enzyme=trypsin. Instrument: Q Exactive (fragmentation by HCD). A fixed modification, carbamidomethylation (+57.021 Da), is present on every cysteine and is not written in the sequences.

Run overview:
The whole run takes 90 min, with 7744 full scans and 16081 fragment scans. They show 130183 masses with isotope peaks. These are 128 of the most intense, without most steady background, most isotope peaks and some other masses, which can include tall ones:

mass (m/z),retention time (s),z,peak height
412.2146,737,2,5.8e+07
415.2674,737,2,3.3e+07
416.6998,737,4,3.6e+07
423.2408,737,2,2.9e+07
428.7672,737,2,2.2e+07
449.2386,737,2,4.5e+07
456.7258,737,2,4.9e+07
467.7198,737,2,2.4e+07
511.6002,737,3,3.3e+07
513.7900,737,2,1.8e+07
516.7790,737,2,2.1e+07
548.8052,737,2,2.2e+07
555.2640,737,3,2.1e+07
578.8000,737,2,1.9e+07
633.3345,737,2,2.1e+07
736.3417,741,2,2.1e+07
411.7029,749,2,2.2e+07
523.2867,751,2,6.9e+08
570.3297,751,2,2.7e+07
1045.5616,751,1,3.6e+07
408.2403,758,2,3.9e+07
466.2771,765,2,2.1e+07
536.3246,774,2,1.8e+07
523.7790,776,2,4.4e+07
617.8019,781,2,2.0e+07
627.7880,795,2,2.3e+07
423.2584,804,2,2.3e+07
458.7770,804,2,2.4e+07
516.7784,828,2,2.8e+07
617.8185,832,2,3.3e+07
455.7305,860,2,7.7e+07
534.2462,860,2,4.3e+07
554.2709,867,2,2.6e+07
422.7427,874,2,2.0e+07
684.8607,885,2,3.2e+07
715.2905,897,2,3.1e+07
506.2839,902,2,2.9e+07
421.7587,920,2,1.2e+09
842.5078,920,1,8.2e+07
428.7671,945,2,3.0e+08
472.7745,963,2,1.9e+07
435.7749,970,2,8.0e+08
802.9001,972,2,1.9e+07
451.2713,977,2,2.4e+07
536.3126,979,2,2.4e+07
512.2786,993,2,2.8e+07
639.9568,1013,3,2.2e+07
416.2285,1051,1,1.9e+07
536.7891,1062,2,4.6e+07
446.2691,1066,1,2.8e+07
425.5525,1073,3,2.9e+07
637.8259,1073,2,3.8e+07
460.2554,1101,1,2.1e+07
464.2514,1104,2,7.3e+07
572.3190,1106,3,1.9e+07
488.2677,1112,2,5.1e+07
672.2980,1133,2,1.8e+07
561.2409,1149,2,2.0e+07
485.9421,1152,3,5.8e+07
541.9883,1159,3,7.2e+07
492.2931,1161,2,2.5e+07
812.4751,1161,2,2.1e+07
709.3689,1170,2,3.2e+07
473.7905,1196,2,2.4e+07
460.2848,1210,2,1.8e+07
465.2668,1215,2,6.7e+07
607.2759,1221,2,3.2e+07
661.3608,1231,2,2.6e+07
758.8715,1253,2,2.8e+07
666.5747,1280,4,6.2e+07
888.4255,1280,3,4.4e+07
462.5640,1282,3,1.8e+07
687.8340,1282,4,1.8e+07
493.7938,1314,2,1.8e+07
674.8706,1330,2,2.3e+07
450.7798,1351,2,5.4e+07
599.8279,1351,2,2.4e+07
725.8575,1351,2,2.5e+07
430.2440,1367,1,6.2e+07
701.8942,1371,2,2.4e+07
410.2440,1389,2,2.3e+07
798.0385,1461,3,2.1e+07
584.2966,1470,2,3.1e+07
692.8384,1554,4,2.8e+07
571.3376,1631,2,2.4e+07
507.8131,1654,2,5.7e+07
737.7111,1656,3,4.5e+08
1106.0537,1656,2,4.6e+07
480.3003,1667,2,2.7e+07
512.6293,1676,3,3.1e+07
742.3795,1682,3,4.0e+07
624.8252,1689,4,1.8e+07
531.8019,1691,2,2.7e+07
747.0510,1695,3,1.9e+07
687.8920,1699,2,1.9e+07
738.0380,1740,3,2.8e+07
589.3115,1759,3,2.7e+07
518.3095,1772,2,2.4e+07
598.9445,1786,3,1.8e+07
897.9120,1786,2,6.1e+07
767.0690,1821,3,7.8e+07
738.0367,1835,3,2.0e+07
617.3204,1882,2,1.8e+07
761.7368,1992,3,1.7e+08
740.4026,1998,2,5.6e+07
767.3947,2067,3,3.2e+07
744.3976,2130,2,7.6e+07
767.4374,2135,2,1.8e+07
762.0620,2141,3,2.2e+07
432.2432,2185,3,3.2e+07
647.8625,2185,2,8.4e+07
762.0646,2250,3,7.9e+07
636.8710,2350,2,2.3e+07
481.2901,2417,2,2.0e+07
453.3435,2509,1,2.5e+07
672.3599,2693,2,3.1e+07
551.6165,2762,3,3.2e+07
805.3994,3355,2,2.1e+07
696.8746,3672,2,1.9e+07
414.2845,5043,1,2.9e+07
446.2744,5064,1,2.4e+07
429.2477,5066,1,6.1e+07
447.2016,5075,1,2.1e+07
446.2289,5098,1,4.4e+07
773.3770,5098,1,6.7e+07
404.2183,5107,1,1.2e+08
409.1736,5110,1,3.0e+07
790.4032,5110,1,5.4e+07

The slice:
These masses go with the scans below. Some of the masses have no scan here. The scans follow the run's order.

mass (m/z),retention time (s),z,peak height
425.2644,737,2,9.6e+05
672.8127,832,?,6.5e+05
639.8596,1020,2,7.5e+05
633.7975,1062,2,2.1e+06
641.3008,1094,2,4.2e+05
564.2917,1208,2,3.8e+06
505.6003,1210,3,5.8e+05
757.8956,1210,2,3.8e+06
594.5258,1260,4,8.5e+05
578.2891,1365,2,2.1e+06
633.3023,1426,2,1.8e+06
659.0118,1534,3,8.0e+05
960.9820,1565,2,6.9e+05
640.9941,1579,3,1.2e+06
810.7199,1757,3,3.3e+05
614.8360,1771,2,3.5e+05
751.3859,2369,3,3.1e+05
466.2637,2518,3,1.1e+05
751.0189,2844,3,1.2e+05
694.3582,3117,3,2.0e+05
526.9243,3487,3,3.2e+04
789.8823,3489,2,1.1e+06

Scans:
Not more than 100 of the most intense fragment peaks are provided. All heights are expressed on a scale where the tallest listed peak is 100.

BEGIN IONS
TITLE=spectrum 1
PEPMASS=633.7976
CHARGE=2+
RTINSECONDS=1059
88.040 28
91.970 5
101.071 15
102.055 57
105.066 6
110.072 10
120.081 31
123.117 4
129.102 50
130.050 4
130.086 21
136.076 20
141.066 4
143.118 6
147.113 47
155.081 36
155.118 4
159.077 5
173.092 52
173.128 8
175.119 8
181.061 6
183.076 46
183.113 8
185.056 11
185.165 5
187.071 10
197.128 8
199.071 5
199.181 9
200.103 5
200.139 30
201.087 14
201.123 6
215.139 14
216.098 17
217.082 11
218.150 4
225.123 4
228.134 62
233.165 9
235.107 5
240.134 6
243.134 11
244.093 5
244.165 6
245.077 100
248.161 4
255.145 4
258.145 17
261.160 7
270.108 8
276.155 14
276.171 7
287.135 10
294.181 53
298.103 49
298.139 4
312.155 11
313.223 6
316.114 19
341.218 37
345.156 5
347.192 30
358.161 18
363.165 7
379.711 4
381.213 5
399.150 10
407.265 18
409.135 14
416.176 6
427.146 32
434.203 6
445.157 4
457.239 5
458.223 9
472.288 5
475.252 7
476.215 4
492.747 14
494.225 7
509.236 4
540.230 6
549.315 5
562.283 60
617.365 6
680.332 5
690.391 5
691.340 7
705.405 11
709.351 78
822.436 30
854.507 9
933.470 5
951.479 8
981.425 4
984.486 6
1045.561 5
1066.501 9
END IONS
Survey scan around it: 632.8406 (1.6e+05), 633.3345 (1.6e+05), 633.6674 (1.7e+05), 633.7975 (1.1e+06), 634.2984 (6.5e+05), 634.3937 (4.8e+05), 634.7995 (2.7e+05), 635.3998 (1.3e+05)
Peak identities: immonium D (88.040); immonium Q (101.071); a1 (102.055); immonium F (120.081); y1-H2O (129.102); y1-NH3 (130.086); y1 (147.113); int AD-CO (159.077); a2 (173.092); b2-H2O (183.076); int AD (187.071); int QA (200.103); b2 (201.087); int EL-CO (215.139); int SQ (216.098); int DE-CO (217.082); int EL-H2O (225.123); int LF-CO (233.165); int FS (235.107); int EL (243.134); int DE (245.077); y2-H2O (258.145); int LF (261.160); y2 (276.155); int SQA (287.135); b3-H2O (298.103); b3 (316.114); int FSQ-H2O (345.156); y3 (347.192); int DEL (358.161); int FSQ (363.165); int SQAE (416.176); b4-H2O (427.146); int FSQA (434.203); b4 (445.157); y4-H2O (457.239); y4-NH3 (458.223); y4 (475.252); b5-H2O (540.230); y5 (562.283); y6-H2O (691.340); y6 (709.351); y7 (822.436); y8-H2O (933.470); y8 (951.479); y9 (1066.501)
Likeliest peptide: EADELFSQAEK (confident)

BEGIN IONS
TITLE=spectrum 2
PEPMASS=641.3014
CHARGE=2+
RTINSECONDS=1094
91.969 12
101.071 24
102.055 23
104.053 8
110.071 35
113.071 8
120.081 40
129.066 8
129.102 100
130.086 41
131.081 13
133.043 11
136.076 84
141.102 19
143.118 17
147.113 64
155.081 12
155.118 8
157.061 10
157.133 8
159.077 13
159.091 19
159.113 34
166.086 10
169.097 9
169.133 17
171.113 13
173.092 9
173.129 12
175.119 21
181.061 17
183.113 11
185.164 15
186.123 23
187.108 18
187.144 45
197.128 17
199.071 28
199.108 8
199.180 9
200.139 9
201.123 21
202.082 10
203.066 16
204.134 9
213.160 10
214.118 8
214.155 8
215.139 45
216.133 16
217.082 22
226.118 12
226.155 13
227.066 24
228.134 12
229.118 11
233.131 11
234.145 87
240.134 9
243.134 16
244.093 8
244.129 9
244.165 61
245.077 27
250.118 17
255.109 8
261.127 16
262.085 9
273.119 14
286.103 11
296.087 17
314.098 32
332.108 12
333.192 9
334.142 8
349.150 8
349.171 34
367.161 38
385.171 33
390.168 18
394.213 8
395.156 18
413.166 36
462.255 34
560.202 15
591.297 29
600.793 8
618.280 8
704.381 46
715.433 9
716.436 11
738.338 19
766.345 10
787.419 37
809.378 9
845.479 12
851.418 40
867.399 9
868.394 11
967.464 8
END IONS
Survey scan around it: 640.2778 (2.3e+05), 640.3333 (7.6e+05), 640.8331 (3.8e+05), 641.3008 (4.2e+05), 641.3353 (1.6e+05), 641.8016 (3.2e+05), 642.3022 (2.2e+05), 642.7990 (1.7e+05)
Peak identities: a1 (102.055); immonium M (104.053); y1-H2O (129.102); y1-NH3 (130.086); y1 (147.113); y2-H2O (216.133); a2 (217.082); b2-H2O (227.066); y2 (234.145); b2 (245.077); b3-H2O (314.098); b3 (332.108); int SVM[+15.9949] (334.142); y3 (349.171); int M[+15.9949]LE (390.168); b4-H2O (413.166); y4 (462.255); b5-H2O (560.202); y5 (591.297); y6 (704.381); y7-CH4SO (787.419); y7 (851.418)
Likeliest peptide: EDSVM[+15.9949]LELDSK (confident)

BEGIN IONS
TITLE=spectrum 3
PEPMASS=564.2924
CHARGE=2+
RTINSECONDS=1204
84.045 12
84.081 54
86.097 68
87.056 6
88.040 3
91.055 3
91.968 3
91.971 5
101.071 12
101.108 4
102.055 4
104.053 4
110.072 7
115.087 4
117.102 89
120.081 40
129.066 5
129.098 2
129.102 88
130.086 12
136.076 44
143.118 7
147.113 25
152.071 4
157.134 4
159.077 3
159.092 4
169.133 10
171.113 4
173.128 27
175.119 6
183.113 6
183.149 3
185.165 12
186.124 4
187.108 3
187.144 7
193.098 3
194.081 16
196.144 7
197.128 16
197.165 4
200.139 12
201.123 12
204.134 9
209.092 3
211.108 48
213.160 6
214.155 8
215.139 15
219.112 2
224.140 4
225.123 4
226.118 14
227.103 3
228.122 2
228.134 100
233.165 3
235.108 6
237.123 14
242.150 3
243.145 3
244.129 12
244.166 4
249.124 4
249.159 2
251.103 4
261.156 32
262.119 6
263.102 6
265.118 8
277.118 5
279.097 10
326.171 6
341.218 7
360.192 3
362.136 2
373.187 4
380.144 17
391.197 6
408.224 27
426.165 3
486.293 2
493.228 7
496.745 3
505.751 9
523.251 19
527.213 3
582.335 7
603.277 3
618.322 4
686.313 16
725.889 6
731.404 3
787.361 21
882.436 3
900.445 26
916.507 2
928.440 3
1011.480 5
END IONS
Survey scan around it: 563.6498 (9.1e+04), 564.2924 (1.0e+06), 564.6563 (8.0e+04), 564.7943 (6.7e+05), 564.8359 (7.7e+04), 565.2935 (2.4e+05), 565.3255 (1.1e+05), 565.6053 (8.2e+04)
Peak identities: immonium Q-NH3 (84.045); immonium K-NH3 (84.081); immonium L/I (86.097); immonium N (87.056); immonium D (88.040); immonium Q (101.071); immonium K (101.108); immonium F (120.081); y1-H2O (129.102); y1-NH3 (130.086); immonium Y (136.076); y1 (147.113); int LT-CO (187.144); int LT-H2O (197.128); a2 (200.139); b2-NH3 (211.108); int QL-CO (214.155); int LT (215.139); b2 (228.134); int DF-CO (235.108); int TY-CO (237.123); int QL (242.150); y2-H2O (243.145); y2-NH3 (244.129); int YD-CO (251.103); y2 (261.156); int FN (262.119); int DF (263.102); int TY (265.118); int YD (279.097); b3 (341.218); int TYD-H2O (362.136); int TYD (380.144); y3-NH3 (391.197); y3 (408.224); int YDF (426.165); int LTYD (493.228); y8-H2O++ (505.751); y4 (523.251); int TYDF (527.213); y5 (686.313); y6 (787.361); y7-H2O (882.436); y7 (900.445); y8-NH3 (1011.480)
Likeliest peptide: VQLTYDFNK (confident)

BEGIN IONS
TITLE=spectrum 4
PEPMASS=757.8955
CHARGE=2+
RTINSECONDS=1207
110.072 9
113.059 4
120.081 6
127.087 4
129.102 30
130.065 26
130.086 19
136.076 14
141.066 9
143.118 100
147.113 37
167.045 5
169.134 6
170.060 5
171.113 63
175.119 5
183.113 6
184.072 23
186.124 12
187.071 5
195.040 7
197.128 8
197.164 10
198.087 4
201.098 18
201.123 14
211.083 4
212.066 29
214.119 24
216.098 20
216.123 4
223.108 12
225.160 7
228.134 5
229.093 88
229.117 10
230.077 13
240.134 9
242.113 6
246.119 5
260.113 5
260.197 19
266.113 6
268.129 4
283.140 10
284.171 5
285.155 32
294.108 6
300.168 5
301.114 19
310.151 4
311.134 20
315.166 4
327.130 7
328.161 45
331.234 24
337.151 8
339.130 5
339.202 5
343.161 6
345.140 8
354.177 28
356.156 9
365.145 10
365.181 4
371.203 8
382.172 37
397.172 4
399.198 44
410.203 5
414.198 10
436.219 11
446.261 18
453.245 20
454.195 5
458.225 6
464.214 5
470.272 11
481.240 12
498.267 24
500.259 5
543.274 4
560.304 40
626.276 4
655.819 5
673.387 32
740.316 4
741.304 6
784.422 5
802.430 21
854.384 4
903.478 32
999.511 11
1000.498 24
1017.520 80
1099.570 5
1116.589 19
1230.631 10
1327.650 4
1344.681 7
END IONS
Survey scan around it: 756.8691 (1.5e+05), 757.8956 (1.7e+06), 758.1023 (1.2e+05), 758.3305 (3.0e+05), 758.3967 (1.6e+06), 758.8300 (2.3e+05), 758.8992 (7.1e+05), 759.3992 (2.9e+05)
Peak identities: y1-H2O (129.102); y1-NH3 (130.086); a2 (143.118); y1 (147.113); b2 (171.113); int VN-CO (186.124); int DA (187.071); int NT-H2O (198.087); int NN-CO (201.098); int VN (214.119); int NT (216.098); int IN (228.134); int NN (229.093); int ND (230.077); y2 (260.197); b3-NH3 (268.129); b3 (285.155); int NDA (301.114); int VNT (315.166); int NTE-H2O (327.130); int VNN (328.161); y3 (331.234); int IND (343.161); int NTE (345.140); a4 (371.203); b4-NH3 (382.172); b4 (399.198); int INDA (414.198); y4 (446.261); int NTEI (458.225); a5 (470.272); b5-NH3 (481.240); b5 (498.267); y9-H2O++ (500.259); y5-NH3 (543.274); y5 (560.304); y6 (673.387); y7-H2O (784.422); y7 (802.430); y8 (903.478); y9-H2O (999.511); y9-NH3 (1000.498); y9 (1017.520); y10-NH3 (1099.570); y10 (1116.589); y11 (1230.631); y12-NH3 (1327.650); y12 (1344.681)
Likeliest peptide: AVNNVNTEINDALK (confident)

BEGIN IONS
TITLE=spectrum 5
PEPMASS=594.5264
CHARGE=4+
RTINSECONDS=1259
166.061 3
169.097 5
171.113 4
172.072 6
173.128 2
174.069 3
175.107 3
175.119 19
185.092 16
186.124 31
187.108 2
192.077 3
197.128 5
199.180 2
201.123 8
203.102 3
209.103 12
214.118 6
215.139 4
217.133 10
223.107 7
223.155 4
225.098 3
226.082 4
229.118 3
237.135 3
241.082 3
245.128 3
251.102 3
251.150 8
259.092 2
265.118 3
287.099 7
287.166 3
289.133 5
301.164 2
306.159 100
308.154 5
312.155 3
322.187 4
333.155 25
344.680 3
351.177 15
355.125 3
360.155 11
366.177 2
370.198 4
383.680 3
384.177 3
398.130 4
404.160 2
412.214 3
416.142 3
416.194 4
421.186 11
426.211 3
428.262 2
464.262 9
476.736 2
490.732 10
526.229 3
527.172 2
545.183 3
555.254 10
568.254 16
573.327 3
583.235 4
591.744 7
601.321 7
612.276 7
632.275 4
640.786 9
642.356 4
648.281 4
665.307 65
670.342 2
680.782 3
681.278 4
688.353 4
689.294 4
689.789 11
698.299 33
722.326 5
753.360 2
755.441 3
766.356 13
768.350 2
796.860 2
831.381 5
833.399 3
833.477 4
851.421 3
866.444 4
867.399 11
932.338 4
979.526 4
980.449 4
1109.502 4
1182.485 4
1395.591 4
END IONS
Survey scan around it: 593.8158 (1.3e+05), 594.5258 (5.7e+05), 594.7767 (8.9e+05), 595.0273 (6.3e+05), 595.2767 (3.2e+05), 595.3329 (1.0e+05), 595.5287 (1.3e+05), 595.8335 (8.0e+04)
Peak identities: -
Likeliest peptide: unassigned

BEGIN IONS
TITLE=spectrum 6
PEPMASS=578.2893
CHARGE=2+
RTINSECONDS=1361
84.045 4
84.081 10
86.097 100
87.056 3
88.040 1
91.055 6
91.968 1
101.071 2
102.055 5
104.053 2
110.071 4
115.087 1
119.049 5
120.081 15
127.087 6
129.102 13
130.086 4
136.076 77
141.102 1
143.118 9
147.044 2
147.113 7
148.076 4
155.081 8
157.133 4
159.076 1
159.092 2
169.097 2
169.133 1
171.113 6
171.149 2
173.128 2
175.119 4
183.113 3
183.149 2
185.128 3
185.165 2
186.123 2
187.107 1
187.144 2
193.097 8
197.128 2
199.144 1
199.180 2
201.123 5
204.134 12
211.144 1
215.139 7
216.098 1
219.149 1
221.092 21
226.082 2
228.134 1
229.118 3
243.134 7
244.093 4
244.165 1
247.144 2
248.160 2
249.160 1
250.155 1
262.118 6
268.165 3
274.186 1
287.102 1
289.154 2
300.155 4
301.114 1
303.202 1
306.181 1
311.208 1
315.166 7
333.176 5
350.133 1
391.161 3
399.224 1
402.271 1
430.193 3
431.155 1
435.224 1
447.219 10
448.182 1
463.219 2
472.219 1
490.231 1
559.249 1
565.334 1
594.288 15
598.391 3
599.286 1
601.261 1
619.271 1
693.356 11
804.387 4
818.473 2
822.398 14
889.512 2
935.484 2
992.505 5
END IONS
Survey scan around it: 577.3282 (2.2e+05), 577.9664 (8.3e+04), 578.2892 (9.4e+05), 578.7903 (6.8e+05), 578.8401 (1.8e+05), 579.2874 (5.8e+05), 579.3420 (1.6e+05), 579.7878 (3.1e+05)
Peak identities: immonium E-H2O (84.045); immonium K-NH3 (84.081); immonium L/I (86.097); immonium N (87.056); immonium E (102.055); immonium F (120.081); y1-H2O (129.102); y1-NH3 (130.086); immonium Y (136.076); int GI-CO (143.118); y1 (147.113); int GI (171.113); y2-H2O (186.123); y2-NH3 (187.107); a2 (193.097); int EV-CO (201.123); y2 (204.134); int IE-CO (215.139); int NE-CO (216.098); int VF-CO (219.149); b2 (221.092); int NE-H2O (226.082); int EV (229.118); int IE (243.134); int NE (244.093); int VF (247.144); int FN (262.118); int GIE (300.155); int NEG (301.114); a3 (306.181); y3-H2O (315.166); y3 (333.176); int FNE (391.161); int GIEV (399.224); y4-NH3 (430.193); a4 (435.224); y4 (447.219); int FNEG (448.182); b4 (463.219); int EVFN (490.231); y5 (594.288); y6 (693.356); y7-H2O (804.387); y7 (822.398); y8 (935.484); y9 (992.505)
Likeliest peptide: YGIEVFNEGK (confident)

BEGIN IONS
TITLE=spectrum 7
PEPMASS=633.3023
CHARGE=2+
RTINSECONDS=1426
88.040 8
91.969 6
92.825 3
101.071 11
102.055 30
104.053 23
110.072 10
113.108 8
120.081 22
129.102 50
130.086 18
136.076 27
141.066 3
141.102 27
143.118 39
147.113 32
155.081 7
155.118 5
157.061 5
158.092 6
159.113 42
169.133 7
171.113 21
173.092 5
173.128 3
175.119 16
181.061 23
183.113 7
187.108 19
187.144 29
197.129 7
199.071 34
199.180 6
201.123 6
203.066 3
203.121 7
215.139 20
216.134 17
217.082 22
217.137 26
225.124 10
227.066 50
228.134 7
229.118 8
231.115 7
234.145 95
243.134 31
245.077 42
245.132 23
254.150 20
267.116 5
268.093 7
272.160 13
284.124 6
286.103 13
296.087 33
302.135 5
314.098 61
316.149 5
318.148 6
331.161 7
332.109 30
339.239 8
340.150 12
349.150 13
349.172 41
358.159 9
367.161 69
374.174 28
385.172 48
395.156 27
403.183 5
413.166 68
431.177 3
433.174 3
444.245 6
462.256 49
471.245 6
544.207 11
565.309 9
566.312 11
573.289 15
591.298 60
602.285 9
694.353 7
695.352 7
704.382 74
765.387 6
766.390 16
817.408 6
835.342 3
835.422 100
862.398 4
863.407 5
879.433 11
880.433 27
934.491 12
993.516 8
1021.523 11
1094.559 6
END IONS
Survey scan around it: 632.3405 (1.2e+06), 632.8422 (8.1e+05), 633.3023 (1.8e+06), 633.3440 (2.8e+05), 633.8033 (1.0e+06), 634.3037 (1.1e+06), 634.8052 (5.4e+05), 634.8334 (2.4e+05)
Relative to scan 2, the neutral mass is about 16.00 Da lighter. The peaks in common include scan 2's b2, b3, y1, y2, y3, y4, y5 and y6. Moved by the same mass: scan 2's y7 to 835.422.
Peak identities: immonium D (88.040); a1 (102.055); immonium M (104.053); y1-H2O (129.102); y1-NH3 (130.086); y1 (147.113); int SV-CO (159.113); int SV (187.108); int LD-CO (201.123); int DS (203.066); int VM-CO (203.121); int LE-CO (215.139); y2-H2O (216.134); a2 (217.082); int ML-CO (217.137); int LE-H2O (225.124); b2-H2O (227.066); int LD (229.118); int VM (231.115); y2 (234.145); int LE (243.134); b2 (245.077); int ML (245.132); int DSV-H2O (284.124); int DSV (302.135); b3-H2O (314.098); int LDS (316.149); int SVM (318.148); y3-H2O (331.161); b3 (332.109); int ELD-H2O (340.150); y3 (349.172); int ELD (358.159); int MLE (374.174); a4 (403.183); b4-H2O (413.166); b4 (431.177); int DSVM (433.174); y4-H2O (444.245); y4 (462.256); int LELD (471.245); b5-H2O (544.207); y5-H2O (573.289); y5 (591.298); y6 (704.382); y7-H2O (817.408); y7 (835.422); y8 (934.491); y9 (1021.523)
Likeliest peptide: EDSVMLELDSK (confident)
Another precursor seems to contribute: GLTLNAELNYR/2 at m/z 632.34, with b2 (171.113); y1 (175.119); b3 (272.160); y4 (565.309); y5 (694.353); y6 (765.387); y7 (879.433)

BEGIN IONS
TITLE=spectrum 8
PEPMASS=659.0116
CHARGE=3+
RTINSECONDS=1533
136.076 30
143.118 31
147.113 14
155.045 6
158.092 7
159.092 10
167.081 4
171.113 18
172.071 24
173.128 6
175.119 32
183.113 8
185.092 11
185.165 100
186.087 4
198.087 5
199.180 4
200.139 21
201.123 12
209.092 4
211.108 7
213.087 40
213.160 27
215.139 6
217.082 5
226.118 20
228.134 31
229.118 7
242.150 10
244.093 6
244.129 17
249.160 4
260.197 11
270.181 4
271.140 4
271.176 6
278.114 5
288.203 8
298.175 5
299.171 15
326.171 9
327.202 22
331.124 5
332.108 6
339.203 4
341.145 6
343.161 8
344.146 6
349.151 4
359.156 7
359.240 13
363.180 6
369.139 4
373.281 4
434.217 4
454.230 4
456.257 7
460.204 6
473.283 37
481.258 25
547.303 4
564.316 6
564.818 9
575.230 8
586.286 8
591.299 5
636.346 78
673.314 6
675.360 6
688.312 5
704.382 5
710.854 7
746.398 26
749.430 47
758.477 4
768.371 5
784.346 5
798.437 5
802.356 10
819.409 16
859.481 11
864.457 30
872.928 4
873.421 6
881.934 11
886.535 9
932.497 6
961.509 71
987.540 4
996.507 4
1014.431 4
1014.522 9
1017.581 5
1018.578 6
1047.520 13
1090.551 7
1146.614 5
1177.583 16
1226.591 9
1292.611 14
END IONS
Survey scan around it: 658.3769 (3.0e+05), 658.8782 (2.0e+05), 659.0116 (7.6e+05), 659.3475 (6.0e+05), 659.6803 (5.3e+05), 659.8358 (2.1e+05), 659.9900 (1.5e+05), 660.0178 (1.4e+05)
Peak identities: immonium Y (136.076); y1-NH3 (158.092); y1 (175.119); int PD-CO (185.092); a2 (185.165); int NA (186.087); int IN-CO (200.139); int LD-CO (201.123); int PD (213.087); b2 (213.160); int SE (217.082); int IN (228.134); int LD (229.118); int DK (244.129); y2-NH3 (271.176); int YN (278.114); y2 (288.203); int NAI (299.171); int PDI (326.171); b3 (327.202); int DSE (332.108); int NLD (343.161); int YNA (349.151); int DKD (359.156); y3 (359.240); y4-NH3 (456.257); int KDSE (460.204); y4 (473.283); y8++ (481.258); y5 (636.346); y12++ (710.854); y6 (749.430); y13++ (768.371); b7 (798.437); y7 (864.457); y15-H2O++ (872.928); y15-NH3++ (873.421); y15++ (881.934); y8 (961.509); b9-H2O (996.507); y9 (1090.551); y10 (1177.583); b11 (1226.591); y11 (1292.611)
Likeliest peptide: VINLDKDSEPDIYNAIR (leaning)

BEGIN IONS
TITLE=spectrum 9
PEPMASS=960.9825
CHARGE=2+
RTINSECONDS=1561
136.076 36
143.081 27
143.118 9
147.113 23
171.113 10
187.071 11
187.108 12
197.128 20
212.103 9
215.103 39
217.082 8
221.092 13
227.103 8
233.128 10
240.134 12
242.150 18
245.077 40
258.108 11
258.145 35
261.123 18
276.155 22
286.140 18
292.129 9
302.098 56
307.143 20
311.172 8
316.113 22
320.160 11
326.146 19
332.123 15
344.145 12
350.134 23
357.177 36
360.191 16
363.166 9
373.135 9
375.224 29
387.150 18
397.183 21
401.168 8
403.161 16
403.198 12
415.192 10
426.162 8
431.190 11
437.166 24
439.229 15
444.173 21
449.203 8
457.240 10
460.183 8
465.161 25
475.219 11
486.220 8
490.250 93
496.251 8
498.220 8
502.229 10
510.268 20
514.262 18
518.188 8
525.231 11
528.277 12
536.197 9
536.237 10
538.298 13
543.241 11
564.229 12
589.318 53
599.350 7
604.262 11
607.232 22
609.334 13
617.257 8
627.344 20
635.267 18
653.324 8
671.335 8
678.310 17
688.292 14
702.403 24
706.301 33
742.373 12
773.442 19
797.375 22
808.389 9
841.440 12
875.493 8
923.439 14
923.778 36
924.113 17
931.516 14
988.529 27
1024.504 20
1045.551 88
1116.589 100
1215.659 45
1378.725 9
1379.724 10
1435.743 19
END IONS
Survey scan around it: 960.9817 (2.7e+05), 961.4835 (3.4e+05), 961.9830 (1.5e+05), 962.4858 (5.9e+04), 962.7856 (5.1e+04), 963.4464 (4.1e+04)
Peak identities: immonium Y (136.076); b2 (143.081); int AV-CO (143.118); y1 (147.113); int AV (171.113); int EG (187.071); int VD-CO (187.108); int VD (215.103); int DE-CO (217.082); int GY (221.092); b3 (242.150); int DE (245.077); y2-H2O (258.145); y2 (276.155); int AVD (286.140); int DEG (302.098); int GYV (320.160); int EGY-H2O (332.123); int VDE (344.145); int EGY (350.134); b4 (357.177); y3 (375.224); int VDEG (401.168); int EGYV (449.203); int DEGY (465.161); b5 (486.220); y4 (490.250); b6-H2O (525.231); b6 (543.241); y5 (589.318); a7 (678.310); b7-H2O (688.292); y6 (702.403); b7 (706.301); y7 (773.442); y9 (931.516); y10 (988.529); y11 (1045.551); y12 (1116.589); y13 (1215.659); y14 (1378.725); y14 isotope (1379.724); y15 (1435.743)
Likeliest peptide: AAVDEGYVAGGGTALVDVEK (confident)

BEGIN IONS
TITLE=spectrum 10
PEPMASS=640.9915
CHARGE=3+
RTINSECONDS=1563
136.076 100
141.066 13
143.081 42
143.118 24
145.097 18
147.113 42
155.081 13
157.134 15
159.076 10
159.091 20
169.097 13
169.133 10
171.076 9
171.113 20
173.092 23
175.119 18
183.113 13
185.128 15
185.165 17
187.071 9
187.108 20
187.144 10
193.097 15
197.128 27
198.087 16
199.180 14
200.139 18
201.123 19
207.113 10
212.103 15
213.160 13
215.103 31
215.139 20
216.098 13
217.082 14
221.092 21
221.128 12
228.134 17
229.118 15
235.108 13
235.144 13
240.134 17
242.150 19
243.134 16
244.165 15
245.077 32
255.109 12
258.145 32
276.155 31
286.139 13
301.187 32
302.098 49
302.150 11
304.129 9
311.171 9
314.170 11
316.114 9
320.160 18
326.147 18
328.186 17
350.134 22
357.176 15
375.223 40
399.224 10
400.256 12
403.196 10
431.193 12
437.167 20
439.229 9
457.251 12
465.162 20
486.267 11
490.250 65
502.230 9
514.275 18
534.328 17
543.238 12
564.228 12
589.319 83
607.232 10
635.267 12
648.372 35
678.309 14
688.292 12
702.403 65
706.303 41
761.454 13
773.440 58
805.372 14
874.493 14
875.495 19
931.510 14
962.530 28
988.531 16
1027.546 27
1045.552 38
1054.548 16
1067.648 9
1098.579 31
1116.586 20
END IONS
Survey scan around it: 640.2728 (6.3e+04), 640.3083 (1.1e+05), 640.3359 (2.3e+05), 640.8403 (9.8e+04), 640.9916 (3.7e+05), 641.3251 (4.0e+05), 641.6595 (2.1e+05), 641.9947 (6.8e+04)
The same neutral mass as scan 9, in a different charge state and at about the same time. Recurring here: that scan's y4, y5, y6, y7, y9, y10, y11 and y12.
Peak identities: immonium Y (136.076); int GT-H2O (141.066); b2 (143.081); int AV-CO (143.118); int TA-CO (145.097); y1 (147.113); int TA-H2O (155.081); int AL-CO (157.134); int GT (159.076); int AV (171.113); int TA (173.092); int AL (185.128); int LV-CO (185.165); int EG (187.071); int VD-CO (187.108); int GY-CO (193.097); int GGT-H2O (198.087); int VE-CO (201.123); int LV (213.160); int VD (215.103); int GGT (216.098); int DE-CO (217.082); int GY (221.092); int VAG (228.134); int VE (229.118); b3 (242.150); int DE (245.077); y2-H2O (258.145); y2 (276.155); int AVD (286.139); int DEG (302.098); int VDV (314.170); int GYV (320.160); int LVD (328.186); int EGY (350.134); b4 (357.176); y3 (375.223); int ALVD (399.224); y9-H2O++ (457.251); int DEGY (465.162); y4 (490.250); y11-H2O++ (514.275); b6 (543.238); y5 (589.319); a7 (678.309); b7-H2O (688.292); y6 (702.403); b7 (706.303); y7 (773.440); b8 (805.372); y8 (874.493); y9 (931.510); y10 (988.531); y11-H2O (1027.546); y11 (1045.552); y12-H2O (1098.579); y12 (1116.586)
Likeliest peptide: AAVDEGYVAGGGTALVDVEK (confident)

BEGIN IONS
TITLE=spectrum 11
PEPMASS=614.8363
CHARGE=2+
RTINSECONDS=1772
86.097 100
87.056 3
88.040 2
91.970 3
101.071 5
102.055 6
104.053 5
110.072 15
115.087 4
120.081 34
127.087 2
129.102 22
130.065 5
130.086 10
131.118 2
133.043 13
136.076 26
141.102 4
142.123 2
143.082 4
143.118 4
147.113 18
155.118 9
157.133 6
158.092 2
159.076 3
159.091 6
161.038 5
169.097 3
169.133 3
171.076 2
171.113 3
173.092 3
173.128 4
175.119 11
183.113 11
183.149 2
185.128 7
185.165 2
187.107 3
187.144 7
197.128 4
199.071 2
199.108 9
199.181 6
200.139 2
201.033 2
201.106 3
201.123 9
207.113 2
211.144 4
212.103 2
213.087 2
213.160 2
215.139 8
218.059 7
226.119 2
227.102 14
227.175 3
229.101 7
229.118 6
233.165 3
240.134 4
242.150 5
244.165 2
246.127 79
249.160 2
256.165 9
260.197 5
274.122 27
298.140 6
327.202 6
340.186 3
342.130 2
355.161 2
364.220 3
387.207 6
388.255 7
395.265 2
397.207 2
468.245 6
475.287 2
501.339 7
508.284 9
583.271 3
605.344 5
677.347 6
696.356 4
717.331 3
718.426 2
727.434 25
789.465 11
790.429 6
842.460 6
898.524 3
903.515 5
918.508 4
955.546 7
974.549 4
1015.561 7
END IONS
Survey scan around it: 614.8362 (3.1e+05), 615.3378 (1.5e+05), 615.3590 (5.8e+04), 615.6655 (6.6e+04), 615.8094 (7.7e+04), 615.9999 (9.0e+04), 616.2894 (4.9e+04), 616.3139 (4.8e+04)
Peak identities: immonium L/I (86.097); immonium D (88.040); immonium E (102.055); y1-H2O (129.102); y1-NH3 (130.086); a1 (133.043); y1 (147.113); int IGA (242.150); a2 (246.127); y2 (260.197); b2 (274.122); int PEI (340.186); int DPE (342.130); y7++ (364.220); b3 (387.207); y4 (388.255); int PEIG (397.207); int PEIGA (468.245); y5 (501.339); y7 (727.434); y8 (842.460); y9 (955.546)
Likeliest peptide: CLLDPEIGAIK (confident)

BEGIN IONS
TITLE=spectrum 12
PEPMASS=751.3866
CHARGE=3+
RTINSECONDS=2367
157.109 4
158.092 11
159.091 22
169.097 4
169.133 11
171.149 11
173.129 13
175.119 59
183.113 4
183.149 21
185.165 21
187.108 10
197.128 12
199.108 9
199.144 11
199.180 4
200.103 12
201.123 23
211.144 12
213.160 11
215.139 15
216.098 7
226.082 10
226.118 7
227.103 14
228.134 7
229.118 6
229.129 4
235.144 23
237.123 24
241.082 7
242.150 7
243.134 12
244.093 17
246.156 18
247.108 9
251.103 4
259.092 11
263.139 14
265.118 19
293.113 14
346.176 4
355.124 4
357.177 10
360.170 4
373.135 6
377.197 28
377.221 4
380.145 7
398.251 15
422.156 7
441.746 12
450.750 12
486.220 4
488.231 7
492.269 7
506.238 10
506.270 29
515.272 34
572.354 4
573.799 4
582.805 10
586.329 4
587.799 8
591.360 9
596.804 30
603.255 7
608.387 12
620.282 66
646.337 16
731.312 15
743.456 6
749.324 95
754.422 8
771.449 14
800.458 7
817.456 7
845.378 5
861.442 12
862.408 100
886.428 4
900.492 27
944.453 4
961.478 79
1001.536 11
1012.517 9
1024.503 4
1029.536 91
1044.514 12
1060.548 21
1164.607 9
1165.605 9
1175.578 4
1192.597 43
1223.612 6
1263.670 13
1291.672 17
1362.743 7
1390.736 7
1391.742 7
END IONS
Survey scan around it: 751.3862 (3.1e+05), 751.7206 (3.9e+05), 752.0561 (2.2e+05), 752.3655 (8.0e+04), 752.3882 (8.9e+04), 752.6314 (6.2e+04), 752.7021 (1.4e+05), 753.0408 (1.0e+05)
Peak identities: y1-H2O (157.109); y1-NH3 (158.092); int VV-CO (171.149); y1 (175.119); int PL-CO (183.149); int VL-CO (185.165); int VV (199.144); int PL (211.144); int VL (213.160); int LE-CO (215.139); int EN-CO (216.098); int EN-H2O (226.082); y2-NH3 (229.129); int YV-CO (235.144); int EE-H2O (241.082); b2 (242.150); int LE (243.134); int EN (244.093); y2 (246.156); int EE (259.092); int YV (263.139); int YE-CO (265.118); int YE (293.113); int ENE-H2O (355.124); int LEN (357.177); y3-NH3 (360.170); int ENE (373.135); y3 (377.197); b6-H2O++ (377.221); b3 (398.251); int YEE (422.156); b7-H2O++ (441.746); b7++ (450.750); int LENE (486.220); y4-H2O (488.231); y4 (506.238); b8-H2O++ (506.270); b8++ (515.272); b9-H2O++ (587.799); b5-NH3 (591.360); b9++ (596.804); y5-NH3 (603.255); b5 (608.387); y5 (620.282); b10++ (646.337); y6-H2O (731.312); a6 (743.456); y6 (749.324); b6-NH3 (754.422); b6 (771.449); y7-NH3 (845.378); y7 (862.408); b7 (900.492); y8-NH3 (944.453); y8 (961.478); a8 (1001.536); b8-NH3 (1012.517); b8 (1029.536); y9 (1060.548); a9 (1164.607); a9 isotope (1165.605); b9-NH3 (1175.578); b9 (1192.597); y10 (1223.612); a10 (1263.670); b10 (1291.672); a11 (1362.743); b11 (1390.736); b11 isotope (1391.742)
Likeliest peptide: QLRPLYEEYVVLENEMAR (confident)

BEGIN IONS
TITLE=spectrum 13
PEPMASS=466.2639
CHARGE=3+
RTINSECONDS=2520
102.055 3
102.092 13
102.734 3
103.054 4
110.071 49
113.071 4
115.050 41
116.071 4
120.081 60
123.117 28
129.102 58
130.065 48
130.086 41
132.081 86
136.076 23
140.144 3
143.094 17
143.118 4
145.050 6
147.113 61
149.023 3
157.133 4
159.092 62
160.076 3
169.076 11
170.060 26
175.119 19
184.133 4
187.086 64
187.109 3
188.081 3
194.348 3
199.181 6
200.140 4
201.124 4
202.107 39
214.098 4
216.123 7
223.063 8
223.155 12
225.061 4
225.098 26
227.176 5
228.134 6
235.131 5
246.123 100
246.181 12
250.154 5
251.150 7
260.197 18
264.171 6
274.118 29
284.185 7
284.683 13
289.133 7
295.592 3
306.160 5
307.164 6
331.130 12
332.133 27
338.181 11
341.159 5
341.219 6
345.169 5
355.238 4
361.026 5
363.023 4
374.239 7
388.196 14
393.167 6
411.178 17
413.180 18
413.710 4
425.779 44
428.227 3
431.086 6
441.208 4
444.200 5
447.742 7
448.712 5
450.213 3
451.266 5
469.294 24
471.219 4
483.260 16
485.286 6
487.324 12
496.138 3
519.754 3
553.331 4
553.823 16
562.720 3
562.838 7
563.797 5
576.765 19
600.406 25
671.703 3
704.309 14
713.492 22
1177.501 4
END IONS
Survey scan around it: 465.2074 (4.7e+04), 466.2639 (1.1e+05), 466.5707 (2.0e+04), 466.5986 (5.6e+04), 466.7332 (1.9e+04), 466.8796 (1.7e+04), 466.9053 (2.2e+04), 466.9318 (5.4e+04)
Peak identities: immonium H (110.071); y1-H2O (129.102); y1-NH3 (130.086); y1 (147.113); immonium W (159.092); a2 (246.123); y2 (260.197); b2 (274.118); int SHI (338.181); int LLN (341.219); y3 (374.239); int WSH-H2O (393.167); int WSH (411.178); y7++ (425.779); int SHIL (451.266); y8++ (469.294); y4 (487.324); y9-H2O++ (553.331); y9-NH3++ (553.823); y5 (600.406); y6 (713.492)
Likeliest peptide: SWWSHILLNIK (tentative) or SWWSHLLLNLK (tentative)
These differ only by I and L, which have the same mass.

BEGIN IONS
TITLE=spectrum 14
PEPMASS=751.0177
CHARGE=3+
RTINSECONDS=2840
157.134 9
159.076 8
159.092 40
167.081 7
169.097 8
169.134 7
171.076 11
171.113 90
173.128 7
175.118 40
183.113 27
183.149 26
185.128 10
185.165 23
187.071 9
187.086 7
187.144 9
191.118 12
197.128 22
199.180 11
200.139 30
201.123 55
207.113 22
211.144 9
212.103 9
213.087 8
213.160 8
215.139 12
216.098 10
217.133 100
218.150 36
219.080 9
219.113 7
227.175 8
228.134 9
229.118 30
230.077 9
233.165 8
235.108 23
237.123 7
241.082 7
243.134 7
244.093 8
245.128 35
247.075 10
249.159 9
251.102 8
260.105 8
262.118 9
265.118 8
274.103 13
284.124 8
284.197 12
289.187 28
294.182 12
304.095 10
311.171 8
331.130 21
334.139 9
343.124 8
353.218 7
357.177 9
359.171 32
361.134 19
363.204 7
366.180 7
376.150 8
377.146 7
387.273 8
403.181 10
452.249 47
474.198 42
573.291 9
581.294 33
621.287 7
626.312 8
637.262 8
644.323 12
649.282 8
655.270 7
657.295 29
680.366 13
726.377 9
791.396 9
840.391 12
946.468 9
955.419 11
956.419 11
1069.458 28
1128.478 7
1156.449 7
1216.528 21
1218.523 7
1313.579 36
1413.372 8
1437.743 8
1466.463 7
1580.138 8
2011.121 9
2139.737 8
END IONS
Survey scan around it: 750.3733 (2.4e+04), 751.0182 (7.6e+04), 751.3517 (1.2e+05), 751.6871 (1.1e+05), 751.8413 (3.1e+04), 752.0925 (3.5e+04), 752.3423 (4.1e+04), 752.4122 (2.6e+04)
Peak identities: b2 (171.113); y2-H2O (200.139); y2-NH3 (201.123); y2 (218.150); int SDA (274.103); b3 (284.197); y3 (289.187); int DAF (334.139); b4-H2O (353.218); int PFN (359.171); int SSDA (361.134); int AFF (366.180); int FND (377.146); int LSSD (403.181); y4 (452.249); int PFND (474.198); b6 (573.291); y5 (581.294); b7-H2O (626.312); b7 (644.323); y11++ (657.295); y6 (680.366); b8 (791.396); y7 (840.391); y8 (955.419); y8 isotope (956.419); y9 (1069.458); y10 (1216.528); y11 (1313.579)
Likeliest peptide: AVLSSDAFFPFNDCVEYAAK (confident)

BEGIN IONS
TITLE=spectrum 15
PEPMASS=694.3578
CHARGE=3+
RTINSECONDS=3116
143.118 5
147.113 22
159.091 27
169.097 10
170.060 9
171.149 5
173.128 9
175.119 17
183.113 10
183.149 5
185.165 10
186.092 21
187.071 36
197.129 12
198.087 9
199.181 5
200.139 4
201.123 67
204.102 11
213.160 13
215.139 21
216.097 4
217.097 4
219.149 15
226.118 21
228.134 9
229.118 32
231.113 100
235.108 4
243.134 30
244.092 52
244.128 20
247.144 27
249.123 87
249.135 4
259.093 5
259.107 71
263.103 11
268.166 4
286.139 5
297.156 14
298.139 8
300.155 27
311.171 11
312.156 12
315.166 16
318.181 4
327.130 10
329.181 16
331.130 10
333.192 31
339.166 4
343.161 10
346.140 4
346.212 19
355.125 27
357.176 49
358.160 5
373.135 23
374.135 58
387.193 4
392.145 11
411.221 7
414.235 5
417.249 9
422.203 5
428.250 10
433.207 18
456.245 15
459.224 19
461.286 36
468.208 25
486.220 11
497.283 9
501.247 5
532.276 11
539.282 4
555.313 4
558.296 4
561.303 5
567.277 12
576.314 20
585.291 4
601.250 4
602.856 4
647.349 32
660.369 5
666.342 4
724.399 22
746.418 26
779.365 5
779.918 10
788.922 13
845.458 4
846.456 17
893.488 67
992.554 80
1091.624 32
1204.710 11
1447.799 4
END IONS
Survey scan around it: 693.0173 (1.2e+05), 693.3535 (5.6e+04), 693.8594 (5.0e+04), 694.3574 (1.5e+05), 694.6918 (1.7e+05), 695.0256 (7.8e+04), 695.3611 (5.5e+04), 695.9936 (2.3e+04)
Peak identities: y1 (147.113); immonium W (159.091); int EGG (244.092); a2 (249.123); b2-H2O (259.107); int VAD (286.139); int LEG (300.155); int ADK (315.166); int FVA (318.181); y2 (333.192); int VVF (346.212); int LEGG (357.176); int DLE (358.160); int EGGE (373.135); b3-H2O (374.135); b3 (392.145); int VADK (414.235); int VFVA (417.249); int FVAD (433.207); y3 (461.286); int ADKW (501.247); y4 (576.314); y10++ (602.856); y5 (647.349); y13++ (724.399); y6 (746.418); y14-H2O++ (779.918); y14++ (788.922); y15++ (845.458); y7 (893.488); y8 (992.554); y9 (1091.624); y10 (1204.710); y13 (1447.799)
Likeliest peptide: EFDLEGGELVVFVADKWK (confident)

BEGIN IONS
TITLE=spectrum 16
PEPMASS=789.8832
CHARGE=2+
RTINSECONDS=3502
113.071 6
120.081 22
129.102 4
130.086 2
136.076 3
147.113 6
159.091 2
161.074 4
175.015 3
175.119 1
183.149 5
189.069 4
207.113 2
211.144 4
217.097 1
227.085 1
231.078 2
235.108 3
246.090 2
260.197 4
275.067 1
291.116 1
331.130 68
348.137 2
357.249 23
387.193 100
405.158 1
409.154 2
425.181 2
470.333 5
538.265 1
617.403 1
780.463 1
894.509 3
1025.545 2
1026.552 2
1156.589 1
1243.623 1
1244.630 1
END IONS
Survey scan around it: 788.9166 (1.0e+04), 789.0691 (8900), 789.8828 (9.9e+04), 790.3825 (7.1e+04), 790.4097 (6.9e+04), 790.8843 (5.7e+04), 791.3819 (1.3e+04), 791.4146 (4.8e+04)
Peak identities: immonium F (120.081); y1-H2O (129.102); y1-NH3 (130.086); immonium Y (136.076); y1 (147.113); a2 (161.074); b2 (189.069); y2 (260.197); y3 (357.249); b4-H2O (405.158); int MNY (409.154); int NYF (425.181); y4 (470.333); int NYFL (538.265); y5 (617.403); y6 (780.463); y7 (894.509); y8 (1025.545); y8 isotope (1026.552); y9 (1156.589); y10 (1243.623); y10 isotope (1244.630)
Likeliest peptide: GMFSMMNYFLPLK (confident)

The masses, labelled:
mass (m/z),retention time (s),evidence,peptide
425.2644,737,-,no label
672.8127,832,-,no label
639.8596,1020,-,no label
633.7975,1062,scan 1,EADELFSQAEK
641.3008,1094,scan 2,EDSVM[+15.9949]LELDSK
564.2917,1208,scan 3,VQLTYDFNK
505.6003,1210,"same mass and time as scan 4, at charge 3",AVNNVNTEINDALK
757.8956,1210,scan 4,AVNNVNTEINDALK
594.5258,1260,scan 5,no label
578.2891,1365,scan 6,YGIEVFNEGK
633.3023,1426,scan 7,EDSVMLELDSK
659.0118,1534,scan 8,VINLDKDSEPDIYNAIR (uncertain)
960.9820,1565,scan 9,AAVDEGYVAGGGTALVDVEK
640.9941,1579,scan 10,AAVDEGYVAGGGTALVDVEK
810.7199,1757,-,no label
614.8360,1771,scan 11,CLLDPEIGAIK
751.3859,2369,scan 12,QLRPLYEEYVVLENEMAR
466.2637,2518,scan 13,SWWSHILLNIK (I or L uncertain)
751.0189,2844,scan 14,AVLSSDAFFPFNDCVEYAAK
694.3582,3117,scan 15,EFDLEGGELVVFVADKWK
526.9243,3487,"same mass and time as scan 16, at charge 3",GMFSMMNYFLPLK
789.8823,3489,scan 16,GMFSMMNYFLPLK